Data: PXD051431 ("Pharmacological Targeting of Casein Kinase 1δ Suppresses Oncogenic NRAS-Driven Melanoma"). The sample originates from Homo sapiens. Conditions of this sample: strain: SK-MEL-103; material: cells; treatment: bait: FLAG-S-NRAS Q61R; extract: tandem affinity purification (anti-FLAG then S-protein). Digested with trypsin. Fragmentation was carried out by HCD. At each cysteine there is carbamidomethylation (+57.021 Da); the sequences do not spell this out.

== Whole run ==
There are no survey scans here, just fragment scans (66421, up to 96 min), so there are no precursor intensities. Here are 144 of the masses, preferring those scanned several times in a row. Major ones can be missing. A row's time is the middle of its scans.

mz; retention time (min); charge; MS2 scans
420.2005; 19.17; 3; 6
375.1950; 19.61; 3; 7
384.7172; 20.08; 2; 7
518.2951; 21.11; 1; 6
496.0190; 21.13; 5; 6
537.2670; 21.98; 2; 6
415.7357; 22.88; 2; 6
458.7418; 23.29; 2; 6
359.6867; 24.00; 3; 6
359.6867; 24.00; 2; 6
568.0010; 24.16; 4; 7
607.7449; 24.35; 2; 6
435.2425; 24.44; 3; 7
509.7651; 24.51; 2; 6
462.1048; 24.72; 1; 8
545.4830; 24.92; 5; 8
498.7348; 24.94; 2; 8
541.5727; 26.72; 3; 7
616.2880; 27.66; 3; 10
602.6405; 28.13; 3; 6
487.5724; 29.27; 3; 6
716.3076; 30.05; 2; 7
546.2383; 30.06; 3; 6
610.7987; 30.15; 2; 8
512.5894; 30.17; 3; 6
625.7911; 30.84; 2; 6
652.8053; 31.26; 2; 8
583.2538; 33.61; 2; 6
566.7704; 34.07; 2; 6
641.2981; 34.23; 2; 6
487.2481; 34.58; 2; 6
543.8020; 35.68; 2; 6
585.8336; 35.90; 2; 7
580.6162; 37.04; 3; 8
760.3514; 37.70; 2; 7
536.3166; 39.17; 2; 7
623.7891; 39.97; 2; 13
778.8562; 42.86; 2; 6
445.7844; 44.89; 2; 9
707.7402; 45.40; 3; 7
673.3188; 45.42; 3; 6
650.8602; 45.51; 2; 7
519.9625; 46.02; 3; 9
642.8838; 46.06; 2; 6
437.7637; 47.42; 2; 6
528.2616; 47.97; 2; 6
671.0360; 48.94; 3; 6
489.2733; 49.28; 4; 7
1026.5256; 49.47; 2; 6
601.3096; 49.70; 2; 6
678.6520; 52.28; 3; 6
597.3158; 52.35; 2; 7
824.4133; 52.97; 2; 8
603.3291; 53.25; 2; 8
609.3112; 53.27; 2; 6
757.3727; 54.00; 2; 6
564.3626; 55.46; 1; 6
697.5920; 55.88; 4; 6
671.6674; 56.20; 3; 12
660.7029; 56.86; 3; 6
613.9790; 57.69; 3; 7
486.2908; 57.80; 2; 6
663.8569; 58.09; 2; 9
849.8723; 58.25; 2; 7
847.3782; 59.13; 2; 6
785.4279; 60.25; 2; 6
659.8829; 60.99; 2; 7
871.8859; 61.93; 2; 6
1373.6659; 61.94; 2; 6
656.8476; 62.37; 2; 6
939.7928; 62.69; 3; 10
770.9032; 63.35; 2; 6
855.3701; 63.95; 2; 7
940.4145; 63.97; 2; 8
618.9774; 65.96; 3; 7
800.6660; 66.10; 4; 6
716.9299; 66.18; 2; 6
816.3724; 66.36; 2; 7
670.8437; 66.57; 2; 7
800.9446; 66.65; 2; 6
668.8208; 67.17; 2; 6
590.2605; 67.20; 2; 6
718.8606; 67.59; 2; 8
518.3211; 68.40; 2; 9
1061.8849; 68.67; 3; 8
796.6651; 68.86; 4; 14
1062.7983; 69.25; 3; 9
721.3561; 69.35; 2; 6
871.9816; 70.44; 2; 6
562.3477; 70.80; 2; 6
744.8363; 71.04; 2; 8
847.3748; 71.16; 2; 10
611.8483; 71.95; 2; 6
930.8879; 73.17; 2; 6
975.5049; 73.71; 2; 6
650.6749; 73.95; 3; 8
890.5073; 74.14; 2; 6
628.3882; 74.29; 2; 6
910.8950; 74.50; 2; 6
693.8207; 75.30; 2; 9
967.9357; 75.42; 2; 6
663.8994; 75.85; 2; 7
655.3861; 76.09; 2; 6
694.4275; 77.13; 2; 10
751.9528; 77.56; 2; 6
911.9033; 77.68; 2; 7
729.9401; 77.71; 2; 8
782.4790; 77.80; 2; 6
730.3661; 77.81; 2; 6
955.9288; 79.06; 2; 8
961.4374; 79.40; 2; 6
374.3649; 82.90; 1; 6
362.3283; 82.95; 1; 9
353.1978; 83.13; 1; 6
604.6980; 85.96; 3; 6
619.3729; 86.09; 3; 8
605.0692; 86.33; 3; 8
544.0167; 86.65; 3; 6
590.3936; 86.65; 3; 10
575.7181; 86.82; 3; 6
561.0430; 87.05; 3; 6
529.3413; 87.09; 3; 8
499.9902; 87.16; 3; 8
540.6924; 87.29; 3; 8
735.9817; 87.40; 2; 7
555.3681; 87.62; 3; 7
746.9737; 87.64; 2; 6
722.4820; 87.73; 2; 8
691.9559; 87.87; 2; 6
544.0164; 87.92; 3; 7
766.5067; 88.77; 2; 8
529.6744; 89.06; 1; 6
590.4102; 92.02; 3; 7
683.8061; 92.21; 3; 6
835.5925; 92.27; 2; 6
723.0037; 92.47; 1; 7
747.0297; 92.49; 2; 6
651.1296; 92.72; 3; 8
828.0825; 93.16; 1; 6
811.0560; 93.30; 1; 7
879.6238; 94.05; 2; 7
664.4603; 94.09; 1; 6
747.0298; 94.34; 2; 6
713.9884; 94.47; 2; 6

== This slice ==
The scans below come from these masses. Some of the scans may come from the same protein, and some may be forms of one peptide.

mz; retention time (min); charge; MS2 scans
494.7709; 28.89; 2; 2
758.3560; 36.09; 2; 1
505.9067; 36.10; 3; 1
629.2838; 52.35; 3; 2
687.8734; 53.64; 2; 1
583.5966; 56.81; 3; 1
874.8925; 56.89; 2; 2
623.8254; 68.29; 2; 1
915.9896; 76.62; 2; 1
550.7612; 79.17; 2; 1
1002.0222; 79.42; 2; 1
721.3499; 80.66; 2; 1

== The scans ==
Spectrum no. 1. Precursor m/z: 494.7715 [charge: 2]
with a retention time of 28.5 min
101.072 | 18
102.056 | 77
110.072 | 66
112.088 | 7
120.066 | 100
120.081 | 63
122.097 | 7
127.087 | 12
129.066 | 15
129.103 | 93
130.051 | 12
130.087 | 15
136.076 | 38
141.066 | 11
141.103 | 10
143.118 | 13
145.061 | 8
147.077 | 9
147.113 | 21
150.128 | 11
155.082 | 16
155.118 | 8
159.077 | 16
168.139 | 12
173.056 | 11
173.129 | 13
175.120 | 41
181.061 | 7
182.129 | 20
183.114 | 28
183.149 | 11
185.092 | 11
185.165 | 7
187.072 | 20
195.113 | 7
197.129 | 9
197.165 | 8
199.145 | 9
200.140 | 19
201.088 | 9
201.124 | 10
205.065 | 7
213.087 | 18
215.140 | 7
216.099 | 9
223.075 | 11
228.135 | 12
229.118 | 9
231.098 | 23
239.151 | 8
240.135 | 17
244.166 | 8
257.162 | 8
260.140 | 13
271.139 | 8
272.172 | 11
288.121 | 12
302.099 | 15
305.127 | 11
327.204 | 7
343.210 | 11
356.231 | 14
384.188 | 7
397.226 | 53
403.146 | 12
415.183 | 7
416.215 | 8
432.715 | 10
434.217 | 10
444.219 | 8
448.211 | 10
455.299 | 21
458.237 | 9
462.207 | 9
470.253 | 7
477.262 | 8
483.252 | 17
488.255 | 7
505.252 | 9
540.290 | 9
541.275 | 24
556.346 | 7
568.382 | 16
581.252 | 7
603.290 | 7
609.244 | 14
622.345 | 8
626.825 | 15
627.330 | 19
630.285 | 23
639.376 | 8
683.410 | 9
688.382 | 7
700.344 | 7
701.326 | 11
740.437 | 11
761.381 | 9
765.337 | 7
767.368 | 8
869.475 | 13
Sequence: KQVVIDGET
Conf.: firm, 99%
Also possible: none in contention
Fragment assignments: immonium Q 101.072, y1-H2O 102.056, y1 120.066, y2-H2O 231.098, b2-H2O 239.151, b2-NH3 240.135, b2 257.162, y3-H2O 288.121, internal-DGE 302.099, internal-QVV 327.204, b3 356.231, y4-H2O 403.146, internal-IDGE 415.183, b4 455.299, b5 568.382, b6 683.410, b7 740.437, b8 869.475

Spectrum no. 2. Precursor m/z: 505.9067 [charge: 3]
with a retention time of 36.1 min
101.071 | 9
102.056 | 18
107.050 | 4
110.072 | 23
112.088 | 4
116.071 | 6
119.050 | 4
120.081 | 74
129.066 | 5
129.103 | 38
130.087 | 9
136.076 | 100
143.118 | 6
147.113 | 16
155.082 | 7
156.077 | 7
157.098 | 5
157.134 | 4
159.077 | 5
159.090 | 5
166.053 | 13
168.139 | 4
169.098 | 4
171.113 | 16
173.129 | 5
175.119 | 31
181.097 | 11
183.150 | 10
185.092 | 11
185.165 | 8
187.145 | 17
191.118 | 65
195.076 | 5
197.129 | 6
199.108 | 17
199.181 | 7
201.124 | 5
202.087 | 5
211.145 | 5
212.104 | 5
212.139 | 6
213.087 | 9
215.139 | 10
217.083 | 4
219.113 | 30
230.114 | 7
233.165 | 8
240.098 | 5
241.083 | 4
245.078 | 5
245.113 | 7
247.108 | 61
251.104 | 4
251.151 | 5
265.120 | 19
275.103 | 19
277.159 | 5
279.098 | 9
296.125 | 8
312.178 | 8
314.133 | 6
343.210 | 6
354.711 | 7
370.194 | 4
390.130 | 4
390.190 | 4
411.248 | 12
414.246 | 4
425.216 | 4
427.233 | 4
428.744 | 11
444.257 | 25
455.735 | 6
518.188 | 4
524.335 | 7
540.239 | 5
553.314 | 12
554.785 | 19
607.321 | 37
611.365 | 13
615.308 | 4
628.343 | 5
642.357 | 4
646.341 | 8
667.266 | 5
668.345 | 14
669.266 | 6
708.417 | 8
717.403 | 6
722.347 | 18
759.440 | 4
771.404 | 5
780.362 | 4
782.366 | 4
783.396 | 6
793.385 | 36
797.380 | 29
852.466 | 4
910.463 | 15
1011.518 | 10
Sequence: EYDPTIEDSYRK
Conf.: firm, 99%
Also possible: none in contention
Fragment assignments: a1 102.056, immonium R-NH3 112.088, y1-H2O 129.103, y1-NH3 130.087, immonium Y 136.076, y1 147.113, a2 265.120, b2-H2O 275.103, y4²⁺ 277.159, internal-DPT-H2O 296.125, internal-DPT 314.133, y9³⁺ 370.194, b3-H2O 390.130, y6-H2O²⁺ 390.190, y7²⁺ 455.735, y4 553.314, y9²⁺ 554.785, y5 668.345, y6-NH3 780.362, y6 797.380, y7 910.463, y8 1011.518

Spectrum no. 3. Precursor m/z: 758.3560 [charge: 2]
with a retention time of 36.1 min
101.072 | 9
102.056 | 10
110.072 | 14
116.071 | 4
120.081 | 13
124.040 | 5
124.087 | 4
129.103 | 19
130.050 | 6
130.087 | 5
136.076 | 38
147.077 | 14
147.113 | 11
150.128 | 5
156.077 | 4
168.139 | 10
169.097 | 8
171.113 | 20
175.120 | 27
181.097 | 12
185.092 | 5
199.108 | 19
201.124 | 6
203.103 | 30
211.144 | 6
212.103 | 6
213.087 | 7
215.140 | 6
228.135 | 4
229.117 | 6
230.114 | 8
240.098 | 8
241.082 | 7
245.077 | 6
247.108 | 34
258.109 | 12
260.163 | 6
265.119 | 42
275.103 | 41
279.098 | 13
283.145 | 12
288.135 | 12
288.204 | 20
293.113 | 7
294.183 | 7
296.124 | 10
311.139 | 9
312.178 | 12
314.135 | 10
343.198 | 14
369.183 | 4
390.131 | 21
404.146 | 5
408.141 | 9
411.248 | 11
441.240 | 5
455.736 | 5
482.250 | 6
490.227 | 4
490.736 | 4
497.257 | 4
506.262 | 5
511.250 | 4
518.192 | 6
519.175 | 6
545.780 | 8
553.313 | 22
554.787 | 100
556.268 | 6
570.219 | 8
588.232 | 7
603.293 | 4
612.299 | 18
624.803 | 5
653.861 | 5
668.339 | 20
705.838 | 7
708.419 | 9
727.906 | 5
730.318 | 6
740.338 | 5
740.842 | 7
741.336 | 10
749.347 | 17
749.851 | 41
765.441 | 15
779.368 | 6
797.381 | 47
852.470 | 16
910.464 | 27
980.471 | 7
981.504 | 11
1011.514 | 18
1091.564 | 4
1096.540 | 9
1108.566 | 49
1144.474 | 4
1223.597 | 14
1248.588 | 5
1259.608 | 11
The same neutral mass as scan 2, at another charge and at about the same time. Shared peaks include scan 2's y1, y4, y5, y6, y7, y7²⁺, y8 and y9²⁺.
Sequence: EYDPTIEDSYRK
Conf.: firm, 99%
Also possible: none in contention
Fragment assignments: a1 102.056, y1-H2O 129.103, y1-NH3 130.087, immonium Y 136.076, y1 147.113, internal-PT-CO 171.113, internal-PT-H2O 181.097, internal-DP-CO 185.092, internal-PT 199.108, internal-DP 213.087, internal-TI 215.140, internal-ED 245.077, a2 265.119, b2-H2O 275.103, internal-YD 279.098, b2 293.113, internal-DPT-H2O 296.124, internal-DPT 314.135, b3-H2O 390.131, b3 408.141, y7²⁺ 455.736, y8-H2O²⁺ 497.257, y8²⁺ 506.262, y9-H2O²⁺ 545.780, y4 553.313, y9²⁺ 554.787, b5-H2O 588.232, y10-H2O²⁺ 603.293, y10²⁺ 612.299, y5 668.339, p-H2O²⁺ 749.347, y6-H2O 779.368, y6 797.381, y7 910.464, y8 1011.514, y9 1108.566, y10 1223.597

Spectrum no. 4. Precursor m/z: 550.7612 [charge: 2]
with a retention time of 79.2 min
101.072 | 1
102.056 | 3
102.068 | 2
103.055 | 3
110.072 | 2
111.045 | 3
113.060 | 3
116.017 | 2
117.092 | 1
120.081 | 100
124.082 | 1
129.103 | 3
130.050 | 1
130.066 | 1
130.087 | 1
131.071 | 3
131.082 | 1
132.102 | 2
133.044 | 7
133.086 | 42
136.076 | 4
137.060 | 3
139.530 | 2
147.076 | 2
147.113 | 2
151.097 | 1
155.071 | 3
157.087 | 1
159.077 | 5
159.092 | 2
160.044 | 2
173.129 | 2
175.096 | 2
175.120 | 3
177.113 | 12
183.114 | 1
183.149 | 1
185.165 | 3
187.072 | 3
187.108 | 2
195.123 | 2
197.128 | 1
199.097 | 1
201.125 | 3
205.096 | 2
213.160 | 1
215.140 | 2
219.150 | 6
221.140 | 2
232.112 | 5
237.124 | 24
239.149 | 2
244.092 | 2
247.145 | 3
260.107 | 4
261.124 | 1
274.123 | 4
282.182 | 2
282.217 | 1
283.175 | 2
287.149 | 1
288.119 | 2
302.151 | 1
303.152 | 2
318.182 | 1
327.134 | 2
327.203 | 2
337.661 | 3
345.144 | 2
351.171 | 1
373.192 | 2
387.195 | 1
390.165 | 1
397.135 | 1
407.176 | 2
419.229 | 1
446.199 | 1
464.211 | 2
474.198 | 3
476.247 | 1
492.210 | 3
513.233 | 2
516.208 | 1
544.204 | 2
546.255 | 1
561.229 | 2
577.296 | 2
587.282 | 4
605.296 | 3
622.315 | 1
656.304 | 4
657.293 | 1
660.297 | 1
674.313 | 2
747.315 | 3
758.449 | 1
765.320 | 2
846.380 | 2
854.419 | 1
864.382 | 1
Sequence: TGEGFLCVFA
Conf.: firm, 99%
Also possible: none in contention
Fragment assignments: immonium E 102.056, immonium F 120.081, a2 131.082, immonium C(cam) 133.044, b2 159.077, internal-GE 187.072, internal-GF 205.096, internal-VF-CO 219.150, internal-CV-CO 232.112, y2 237.124, internal-GEG 244.092, internal-VF 247.145, internal-CV 260.107, internal-LC 274.123, b3 288.119, y3-H2O 318.182, b4-H2O 327.134, b4 345.144, internal-LCV 373.192, internal-CVF 407.176, b5-H2O 474.198, b5 492.210, a6 577.296, b6-H2O 587.282, b6 605.296, b7-H2O 747.315, b7 765.320, b8-H2O 846.380, b8 864.382

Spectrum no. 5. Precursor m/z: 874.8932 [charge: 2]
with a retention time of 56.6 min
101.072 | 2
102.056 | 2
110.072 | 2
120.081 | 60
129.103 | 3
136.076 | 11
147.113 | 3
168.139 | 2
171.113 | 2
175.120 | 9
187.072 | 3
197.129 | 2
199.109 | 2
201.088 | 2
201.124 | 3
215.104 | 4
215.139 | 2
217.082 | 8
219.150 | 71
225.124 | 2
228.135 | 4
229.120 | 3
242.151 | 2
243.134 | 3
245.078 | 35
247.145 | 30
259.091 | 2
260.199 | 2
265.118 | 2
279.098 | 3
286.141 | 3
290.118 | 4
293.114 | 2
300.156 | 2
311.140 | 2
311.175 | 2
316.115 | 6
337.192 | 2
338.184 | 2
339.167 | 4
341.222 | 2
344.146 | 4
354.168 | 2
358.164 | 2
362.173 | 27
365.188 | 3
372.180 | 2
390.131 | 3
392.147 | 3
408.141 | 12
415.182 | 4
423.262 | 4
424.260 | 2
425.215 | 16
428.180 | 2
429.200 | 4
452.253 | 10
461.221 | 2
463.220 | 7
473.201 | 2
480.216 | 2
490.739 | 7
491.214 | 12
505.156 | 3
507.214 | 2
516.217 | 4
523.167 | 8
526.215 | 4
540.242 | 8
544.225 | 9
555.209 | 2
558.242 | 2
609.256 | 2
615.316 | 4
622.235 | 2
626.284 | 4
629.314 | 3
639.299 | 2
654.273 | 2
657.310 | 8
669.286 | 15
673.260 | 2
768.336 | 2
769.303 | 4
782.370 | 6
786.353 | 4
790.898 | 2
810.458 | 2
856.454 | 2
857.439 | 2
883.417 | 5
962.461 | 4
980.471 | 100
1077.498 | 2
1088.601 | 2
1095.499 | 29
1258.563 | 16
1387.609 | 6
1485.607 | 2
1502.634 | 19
Sequence: FVDEYDPTIEDSYR
Conf.: firm, 99%
Also possible: none in contention
Fragment assignments: immonium E 102.056, immonium F 120.081, immonium Y 136.076, internal-PT-CO 171.113, y1 175.120, internal-TI-H2O 197.129, internal-PT 199.109, internal-VD 215.104, internal-TI 215.139, internal-DE-CO 217.082, a2 219.150, internal-IE-H2O 225.124, internal-IE 243.134, internal-DE 245.078, b2 247.145, internal-EY-CO 265.118, internal-YD 279.098, internal-EY 293.114, y2 338.184, internal-VDE 344.146, internal-IED 358.164, b3 362.173, internal-DEY-H2O 390.131, internal-DEY 408.141, y3 425.215, a4 463.220, b4-H2O 473.201, y8²⁺ 490.739, b4 491.214, internal-VDEY 507.214, internal-DEYD 523.167, y4 540.242, a5 626.284, b5 654.273, y5 669.286, b6 769.303, y6 782.370, y7 883.417, y8-H2O 962.461, y8 980.471, y9 1095.499, y10 1258.563, y11 1387.609, y12-NH3 1485.607, y12 1502.634

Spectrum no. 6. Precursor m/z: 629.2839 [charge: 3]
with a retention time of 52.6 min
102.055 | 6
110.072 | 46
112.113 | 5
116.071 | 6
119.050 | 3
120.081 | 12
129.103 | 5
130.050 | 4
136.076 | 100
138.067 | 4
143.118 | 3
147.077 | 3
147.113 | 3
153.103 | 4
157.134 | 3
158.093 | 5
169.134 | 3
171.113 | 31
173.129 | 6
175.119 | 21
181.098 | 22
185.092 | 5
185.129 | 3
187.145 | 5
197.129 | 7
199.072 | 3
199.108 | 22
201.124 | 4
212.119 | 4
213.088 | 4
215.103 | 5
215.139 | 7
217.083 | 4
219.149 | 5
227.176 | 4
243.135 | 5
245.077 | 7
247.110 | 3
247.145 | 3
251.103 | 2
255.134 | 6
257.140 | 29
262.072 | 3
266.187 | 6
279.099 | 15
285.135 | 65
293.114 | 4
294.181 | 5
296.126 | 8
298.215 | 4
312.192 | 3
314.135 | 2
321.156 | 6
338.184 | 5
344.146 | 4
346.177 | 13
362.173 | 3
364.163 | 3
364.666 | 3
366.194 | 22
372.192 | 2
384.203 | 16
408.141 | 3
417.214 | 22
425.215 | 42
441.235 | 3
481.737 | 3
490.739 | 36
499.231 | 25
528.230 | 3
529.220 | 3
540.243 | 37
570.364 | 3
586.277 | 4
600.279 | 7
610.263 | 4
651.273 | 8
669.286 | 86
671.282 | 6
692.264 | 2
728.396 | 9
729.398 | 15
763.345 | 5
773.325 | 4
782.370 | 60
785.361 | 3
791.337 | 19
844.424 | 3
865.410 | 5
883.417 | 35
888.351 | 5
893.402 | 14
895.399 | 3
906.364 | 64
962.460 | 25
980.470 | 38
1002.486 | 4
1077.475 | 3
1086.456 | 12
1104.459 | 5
Against scan 5, the neutral mass is about 137.06 Da heavier. Recurring here: that scan's y2, y3, y4, y5, y6, y7, y8 and y8²⁺. Moved by the same mass: that scan's b2 to 384.203 (b3 here), b3 to 499.231 (b4 here), b5 to 791.337 (b6 here), b6 to 906.364 (b7 here).
Sequence: HFVDEYDPTIEDSYR
Conf.: firm, 99%
Also possible: none in contention
Fragment assignments: immonium E 102.055, immonium H 110.072, immonium F 120.081, immonium Y 136.076, y1-NH3 158.093, internal-PT-CO 171.113, y1 175.119, internal-PT-H2O 181.098, internal-DP-CO 185.092, internal-TI-CO 187.145, internal-TI-H2O 197.129, internal-PT 199.108, internal-DP 213.088, internal-VD 215.103, internal-TI 215.139, internal-DE-CO 217.083, internal-FV-CO 219.149, internal-IE 243.135, internal-DE 245.077, internal-FV 247.145, internal-SY 251.103, a2 257.140, internal-YD 279.099, b2 285.135, internal-EY 293.114, internal-PTI-H2O 294.181, internal-DPT-H2O 296.126, internal-PTI 312.192, internal-DPT 314.135, y2-NH3 321.156, y2 338.184, internal-VDE 344.146, internal-FVD 362.173, b3-H2O 366.194, b3 384.203, internal-DEY 408.141, y3 425.215, internal-PTIE 441.235, y8-H2O²⁺ 481.737, y8²⁺ 490.739, b4 499.231, y4 540.243, b10-H2O²⁺ 600.279, b5-H2O 610.263, y5-H2O 651.273, y5 669.286, a6 763.345, b6-H2O 773.325, y6 782.370, b6 791.337, y7-H2O 865.410, y7 883.417, b7-H2O 888.351, b7 906.364, y8-H2O 962.460, y8 980.470, b9-H2O 1086.456, b9 1104.459

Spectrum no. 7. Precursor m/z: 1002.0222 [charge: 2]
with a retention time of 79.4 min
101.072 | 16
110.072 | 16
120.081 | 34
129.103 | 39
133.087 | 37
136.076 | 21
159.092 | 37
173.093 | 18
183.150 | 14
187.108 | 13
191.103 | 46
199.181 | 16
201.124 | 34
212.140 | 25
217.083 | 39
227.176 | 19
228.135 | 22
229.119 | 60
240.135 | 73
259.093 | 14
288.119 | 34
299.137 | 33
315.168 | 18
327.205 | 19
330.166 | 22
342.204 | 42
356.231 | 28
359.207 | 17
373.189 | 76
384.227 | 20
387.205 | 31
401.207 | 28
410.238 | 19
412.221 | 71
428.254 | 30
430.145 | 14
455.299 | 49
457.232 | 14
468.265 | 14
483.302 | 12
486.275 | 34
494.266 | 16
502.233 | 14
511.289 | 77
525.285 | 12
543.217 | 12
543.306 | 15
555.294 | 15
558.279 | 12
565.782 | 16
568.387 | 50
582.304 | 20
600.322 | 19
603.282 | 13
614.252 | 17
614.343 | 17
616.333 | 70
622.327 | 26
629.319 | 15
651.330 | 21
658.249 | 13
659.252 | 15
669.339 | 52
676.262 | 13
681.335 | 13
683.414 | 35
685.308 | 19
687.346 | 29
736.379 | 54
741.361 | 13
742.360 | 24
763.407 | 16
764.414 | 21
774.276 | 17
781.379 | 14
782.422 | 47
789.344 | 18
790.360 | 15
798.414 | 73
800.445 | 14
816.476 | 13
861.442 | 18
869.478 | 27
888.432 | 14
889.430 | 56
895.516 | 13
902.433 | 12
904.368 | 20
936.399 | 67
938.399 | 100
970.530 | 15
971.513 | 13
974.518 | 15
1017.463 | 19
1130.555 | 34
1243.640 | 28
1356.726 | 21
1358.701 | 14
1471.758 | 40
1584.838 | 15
Against scan 1, the neutral mass is about 1014.50 Da heavier. The peaks in common include scan 1's b3, b4, b5, b6 and b8.
Sequence: KQVVIDGETCLLDILDTA
Conf.: firm, 99%
Also possible: none in contention
Fragment assignments: immonium Q 101.072, y2-H2O 173.093, y2 191.103, b2-NH3 240.135, y3-H2O 288.119, internal-QVV 327.205, internal-LDT 330.166, internal-LLD 342.204, b3 356.231, internal-CLL 387.205, y4-H2O 401.207, b4 455.299, internal-DILD 457.232, internal-CLLD 502.233, b10²⁺ 565.782, b5 568.387, b11²⁺ 622.327, y6-H2O 629.319, b6 683.414, b13²⁺ 736.379, b8 869.478, b9 970.530, b10 1130.555, b11 1243.640, b12 1356.726, b13 1471.758, b14 1584.838

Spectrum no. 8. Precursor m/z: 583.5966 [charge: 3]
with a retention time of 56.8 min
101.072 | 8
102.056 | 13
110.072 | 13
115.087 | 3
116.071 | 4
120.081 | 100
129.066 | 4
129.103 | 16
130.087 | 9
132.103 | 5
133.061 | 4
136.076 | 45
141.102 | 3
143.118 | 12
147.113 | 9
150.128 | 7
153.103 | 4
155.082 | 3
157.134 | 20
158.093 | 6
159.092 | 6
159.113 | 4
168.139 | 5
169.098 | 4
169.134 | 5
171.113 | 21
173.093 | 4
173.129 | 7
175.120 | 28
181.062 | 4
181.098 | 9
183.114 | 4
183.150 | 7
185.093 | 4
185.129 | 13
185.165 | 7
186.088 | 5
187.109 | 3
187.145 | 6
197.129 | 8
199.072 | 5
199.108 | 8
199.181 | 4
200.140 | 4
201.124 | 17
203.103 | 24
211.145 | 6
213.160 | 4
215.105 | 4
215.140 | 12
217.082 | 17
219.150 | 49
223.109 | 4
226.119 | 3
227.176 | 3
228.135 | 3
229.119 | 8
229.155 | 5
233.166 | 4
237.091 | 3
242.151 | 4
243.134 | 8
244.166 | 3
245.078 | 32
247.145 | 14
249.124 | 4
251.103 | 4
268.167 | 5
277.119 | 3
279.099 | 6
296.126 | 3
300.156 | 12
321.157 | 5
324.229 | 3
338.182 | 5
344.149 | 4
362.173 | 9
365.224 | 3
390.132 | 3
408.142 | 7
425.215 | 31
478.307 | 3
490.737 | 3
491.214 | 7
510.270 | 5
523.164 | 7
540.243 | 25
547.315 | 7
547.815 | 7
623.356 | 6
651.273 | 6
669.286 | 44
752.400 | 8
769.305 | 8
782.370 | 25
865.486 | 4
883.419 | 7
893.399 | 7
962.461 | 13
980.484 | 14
The same neutral mass as scan 5, at another charge and at about the same time. Shared peaks include that scan's y1, y2, y3, y4, y5, y6, y7 and y8²⁺.
Sequence: FVDEYDPTIEDSYR
Conf.: firm, 99%
Also possible: none in contention
Fragment assignments: immonium E 102.056, immonium F 120.081, immonium Y 136.076, y1-NH3 158.093, internal-PT-CO 171.113, y1 175.120, internal-PT-H2O 181.098, internal-VD-CO 187.109, internal-TI-CO 187.145, internal-TI-H2O 197.129, internal-PT 199.108, internal-VD 215.105, internal-TI 215.140, internal-DE-CO 217.082, a2 219.150, internal-SY-CO 223.109, internal-IE 243.134, internal-DE 245.078, b2 247.145, internal-SY 251.103, internal-YD 279.099, y2-NH3 321.157, y2 338.182, internal-VDE 344.149, b3 362.173, internal-DEY-H2O 390.132, internal-DEY 408.142, y3 425.215, y8²⁺ 490.737, b4 491.214, y4 540.243, y5-H2O 651.273, y5 669.286, b6 769.305, y6 782.370, y7 883.419, y8-H2O 962.461

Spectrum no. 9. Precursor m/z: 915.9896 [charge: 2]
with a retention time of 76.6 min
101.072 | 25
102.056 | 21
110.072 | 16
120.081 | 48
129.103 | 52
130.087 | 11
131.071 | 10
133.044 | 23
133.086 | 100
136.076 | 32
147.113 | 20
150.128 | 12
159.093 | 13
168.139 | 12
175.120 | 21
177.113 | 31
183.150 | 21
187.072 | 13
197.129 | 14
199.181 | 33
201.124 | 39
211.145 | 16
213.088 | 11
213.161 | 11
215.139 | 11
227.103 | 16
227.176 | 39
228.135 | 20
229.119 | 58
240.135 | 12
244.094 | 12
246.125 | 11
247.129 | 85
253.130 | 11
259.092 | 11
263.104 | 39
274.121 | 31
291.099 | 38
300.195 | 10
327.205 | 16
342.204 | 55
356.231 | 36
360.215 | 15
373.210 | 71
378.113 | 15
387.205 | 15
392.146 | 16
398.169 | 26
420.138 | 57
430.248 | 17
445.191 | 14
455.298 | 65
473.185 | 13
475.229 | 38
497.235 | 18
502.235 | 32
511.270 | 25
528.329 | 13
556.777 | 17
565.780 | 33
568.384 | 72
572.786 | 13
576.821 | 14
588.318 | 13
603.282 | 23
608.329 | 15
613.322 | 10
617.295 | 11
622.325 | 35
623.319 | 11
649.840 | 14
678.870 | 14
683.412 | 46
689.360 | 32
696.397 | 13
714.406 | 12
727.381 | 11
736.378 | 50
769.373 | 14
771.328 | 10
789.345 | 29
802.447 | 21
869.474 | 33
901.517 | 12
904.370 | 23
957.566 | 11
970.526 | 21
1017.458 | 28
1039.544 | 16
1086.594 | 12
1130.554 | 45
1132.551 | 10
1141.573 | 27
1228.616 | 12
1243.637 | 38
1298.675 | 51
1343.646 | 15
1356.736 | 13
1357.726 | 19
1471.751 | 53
Against scan 7, the neutral mass is about 172.07 Da lighter. The peaks in common include scan 7's b9, b10, b10²⁺, b11, b11²⁺, b12, b13 and b13²⁺.
Sequence: KQVVIDGETCLLDILD
Conf.: firm, 99%
Also possible: none in contention
Fragment assignments: immonium Q 101.072, immonium E 102.056, immonium C(cam) 133.044, y2-H2O 229.119, b2-NH3 240.135, y2 247.129, internal-QVV 327.205, y3-H2O 342.204, b3 356.231, y3 360.215, internal-CLL 387.205, b4 455.298, internal-CLLD 502.235, b10-H2O²⁺ 556.777, b10²⁺ 565.780, b5 568.384, b11-H2O²⁺ 613.322, b11²⁺ 622.325, b12²⁺ 678.870, b6 683.412, b13-H2O²⁺ 727.381, b13²⁺ 736.378, b8 869.474, b9 970.526, b10 1130.554, b11 1243.637, b12 1356.736, b13 1471.751

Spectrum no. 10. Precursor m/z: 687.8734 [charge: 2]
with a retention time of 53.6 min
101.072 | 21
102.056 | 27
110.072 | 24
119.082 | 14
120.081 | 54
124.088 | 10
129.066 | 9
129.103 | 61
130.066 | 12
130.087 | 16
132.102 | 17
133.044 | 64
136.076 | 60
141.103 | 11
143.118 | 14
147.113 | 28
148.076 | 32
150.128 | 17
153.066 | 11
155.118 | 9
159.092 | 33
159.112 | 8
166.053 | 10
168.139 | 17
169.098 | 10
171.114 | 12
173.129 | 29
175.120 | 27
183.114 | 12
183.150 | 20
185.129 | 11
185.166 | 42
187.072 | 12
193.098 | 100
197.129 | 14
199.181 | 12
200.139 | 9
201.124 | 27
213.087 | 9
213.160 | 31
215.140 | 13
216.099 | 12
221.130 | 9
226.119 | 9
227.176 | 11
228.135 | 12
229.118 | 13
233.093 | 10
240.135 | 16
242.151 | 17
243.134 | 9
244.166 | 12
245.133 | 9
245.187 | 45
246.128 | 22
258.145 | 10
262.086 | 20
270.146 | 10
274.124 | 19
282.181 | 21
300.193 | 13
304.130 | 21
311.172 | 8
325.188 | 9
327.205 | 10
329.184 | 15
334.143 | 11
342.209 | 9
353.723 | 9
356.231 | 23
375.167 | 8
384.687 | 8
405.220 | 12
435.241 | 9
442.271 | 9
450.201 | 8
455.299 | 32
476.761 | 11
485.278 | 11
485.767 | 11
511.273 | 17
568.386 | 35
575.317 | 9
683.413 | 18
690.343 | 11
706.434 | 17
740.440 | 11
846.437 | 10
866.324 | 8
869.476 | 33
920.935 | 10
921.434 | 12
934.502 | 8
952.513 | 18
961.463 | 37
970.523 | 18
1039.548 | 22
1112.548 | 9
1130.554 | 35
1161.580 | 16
Relative to scan 1, this peptide measures about 386.20 Da heavier. Recurring here: scan 1's b3, b4, b5, b6, b7 and b8.
Sequence: KQVVIDGETCLL
Conf.: firm, 99%
Also possible: none in contention
Fragment assignments: immonium Q 101.072, immonium E 102.056, y1 132.102, immonium C(cam) 133.044, y2-H2O 227.176, b2-NH3 240.135, y2 245.187, b6²⁺ 342.209, b3 356.231, y3 405.220, b8²⁺ 435.241, b4 455.299, b9-H2O²⁺ 476.761, b9²⁺ 485.767, b5 568.386, b6 683.413, b7 740.440, b8 869.476, b9-H2O 952.513, b9 970.523, b10-H2O 1112.548, b10 1130.554

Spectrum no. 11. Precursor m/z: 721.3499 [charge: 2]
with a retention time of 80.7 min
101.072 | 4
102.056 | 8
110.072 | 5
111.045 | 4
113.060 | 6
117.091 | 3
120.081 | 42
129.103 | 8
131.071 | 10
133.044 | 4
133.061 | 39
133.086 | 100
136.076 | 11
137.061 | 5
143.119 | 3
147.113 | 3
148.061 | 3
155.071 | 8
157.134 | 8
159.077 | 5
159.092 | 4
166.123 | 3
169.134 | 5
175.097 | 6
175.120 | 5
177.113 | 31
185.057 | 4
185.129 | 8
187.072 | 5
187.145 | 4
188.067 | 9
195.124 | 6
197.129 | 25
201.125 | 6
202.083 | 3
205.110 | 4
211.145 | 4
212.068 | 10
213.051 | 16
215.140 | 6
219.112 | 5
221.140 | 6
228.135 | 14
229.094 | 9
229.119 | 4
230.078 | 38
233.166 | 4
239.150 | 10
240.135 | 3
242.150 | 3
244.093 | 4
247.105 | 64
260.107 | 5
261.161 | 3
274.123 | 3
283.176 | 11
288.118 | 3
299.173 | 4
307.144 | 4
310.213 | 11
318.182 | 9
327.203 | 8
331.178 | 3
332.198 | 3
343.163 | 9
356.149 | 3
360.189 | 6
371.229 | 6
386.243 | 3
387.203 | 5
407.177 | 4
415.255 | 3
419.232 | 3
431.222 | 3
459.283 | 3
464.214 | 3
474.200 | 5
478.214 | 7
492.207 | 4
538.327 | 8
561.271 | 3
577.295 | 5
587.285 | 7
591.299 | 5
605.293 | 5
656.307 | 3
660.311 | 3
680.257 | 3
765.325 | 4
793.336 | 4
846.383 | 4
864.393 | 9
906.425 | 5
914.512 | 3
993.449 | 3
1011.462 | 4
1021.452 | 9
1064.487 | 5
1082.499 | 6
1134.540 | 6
Relative to scan 4, the neutral mass is about 341.18 Da heavier. The peaks in common include that scan's b2, b3, b5, b6, b7 and b8.
Sequence: TGEGFLCVFAINN
Conf.: firm, 99%
Also possible: none in contention
Fragment assignments: immonium E 102.056, immonium F 120.081, immonium C(cam) 133.044, y1 133.061, b2 159.077, y2-H2O 229.094, y2-NH3 230.078, internal-GEG 244.093, y2 247.105, b3 288.118, internal-AIN 299.173, internal-GFL 318.182, internal-FAI 332.198, y3-NH3 343.163, y3 360.189, internal-CVF 407.177, y4 431.222, a5 464.214, b5-H2O 474.200, internal-GFLC 478.214, b5 492.207, y5-NH3 561.271, a6 577.295, b6-H2O 587.285, b6 605.293, b7 765.325, b8-H2O 846.383, b8 864.393, b9-H2O 993.449, b9 1011.462, b10-H2O 1064.487, b10 1082.499

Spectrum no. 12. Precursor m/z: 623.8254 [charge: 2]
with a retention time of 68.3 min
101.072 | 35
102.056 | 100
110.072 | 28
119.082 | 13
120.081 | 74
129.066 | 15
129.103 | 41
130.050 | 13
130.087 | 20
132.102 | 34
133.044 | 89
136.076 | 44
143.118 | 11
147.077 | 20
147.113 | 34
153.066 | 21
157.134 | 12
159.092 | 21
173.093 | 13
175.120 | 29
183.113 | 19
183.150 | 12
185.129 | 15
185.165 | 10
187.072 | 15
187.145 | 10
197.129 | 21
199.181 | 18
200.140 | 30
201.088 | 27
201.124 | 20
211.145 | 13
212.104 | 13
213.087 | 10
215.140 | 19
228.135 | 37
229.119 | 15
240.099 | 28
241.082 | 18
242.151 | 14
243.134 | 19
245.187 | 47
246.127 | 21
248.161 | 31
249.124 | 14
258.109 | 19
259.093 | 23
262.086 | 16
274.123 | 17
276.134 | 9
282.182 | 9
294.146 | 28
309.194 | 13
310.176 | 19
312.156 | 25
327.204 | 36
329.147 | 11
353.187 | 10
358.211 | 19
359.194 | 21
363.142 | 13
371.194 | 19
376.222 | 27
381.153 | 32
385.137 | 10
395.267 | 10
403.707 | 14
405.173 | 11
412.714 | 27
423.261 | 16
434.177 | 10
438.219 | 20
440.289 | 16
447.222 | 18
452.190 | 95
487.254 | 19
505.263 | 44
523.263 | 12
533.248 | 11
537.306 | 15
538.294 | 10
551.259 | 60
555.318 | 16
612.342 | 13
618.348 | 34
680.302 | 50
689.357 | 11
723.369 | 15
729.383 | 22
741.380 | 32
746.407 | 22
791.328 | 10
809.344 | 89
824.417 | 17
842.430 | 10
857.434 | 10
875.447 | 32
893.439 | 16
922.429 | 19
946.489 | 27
Against scan 10, this peptide measures about 128.10 Da lighter. Shared peaks include that scan's y1 and y2. Moved by the same mass: scan 10's b3 to 228.135 (b2 here), b4 to 327.204 (b3 here), b5 to 440.289 (b4 here), b6 to 555.318 (b5 here), b7 to 612.342 (b6 here).
Sequence: QVVIDGETCLL
Conf.: firm, 99%
Also possible: none in contention
Fragment assignments: a1 101.072, immonium E 102.056, y1 132.102, immonium C(cam) 133.044, a2 200.140, b2 228.135, y2 245.187, b3-H2O 309.194, b3-NH3 310.176, b3 327.204, b4-NH3 423.261, b4 440.289, b5-H2O 537.306, b5-NH3 538.294, b5 555.318, b6 612.342, b7-H2O 723.369, b7 741.380, b8-H2O 824.417, b8 842.430

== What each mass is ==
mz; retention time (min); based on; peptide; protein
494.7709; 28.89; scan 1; KQVVIDGET; NRAS (or a close relative)
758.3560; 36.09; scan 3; EYDPTIEDSYRK; NRAS (or a close relative)
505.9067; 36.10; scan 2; EYDPTIEDSYRK; NRAS (or a close relative)
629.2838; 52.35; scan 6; HFVDEYDPTIEDSYR; NRAS (or a close relative)
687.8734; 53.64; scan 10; KQVVIDGETCLL; NRAS (or a close relative)
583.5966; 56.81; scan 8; FVDEYDPTIEDSYR; NRAS (or a close relative)
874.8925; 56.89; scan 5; FVDEYDPTIEDSYR; NRAS (or a close relative)
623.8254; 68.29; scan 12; QVVIDGETCLL; NRAS (or a close relative)
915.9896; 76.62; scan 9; KQVVIDGETCLLDILD; NRAS (or a close relative)
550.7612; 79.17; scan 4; TGEGFLCVFA; NRAS (or a close relative)
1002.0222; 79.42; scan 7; KQVVIDGETCLLDILDTA; NRAS (or a close relative)
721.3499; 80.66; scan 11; TGEGFLCVFAINN; NRAS (or a close relative)

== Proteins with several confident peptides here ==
- Scans 1, 2, 3, 4, 5, 6, 7, 8, 9, 10, 11 and 12: 10 peptides of GTPase NRas (NRAS, P01111). These scans cover residues 27-59 and 74-86 of its 189 residues. Each could also come from a close relative.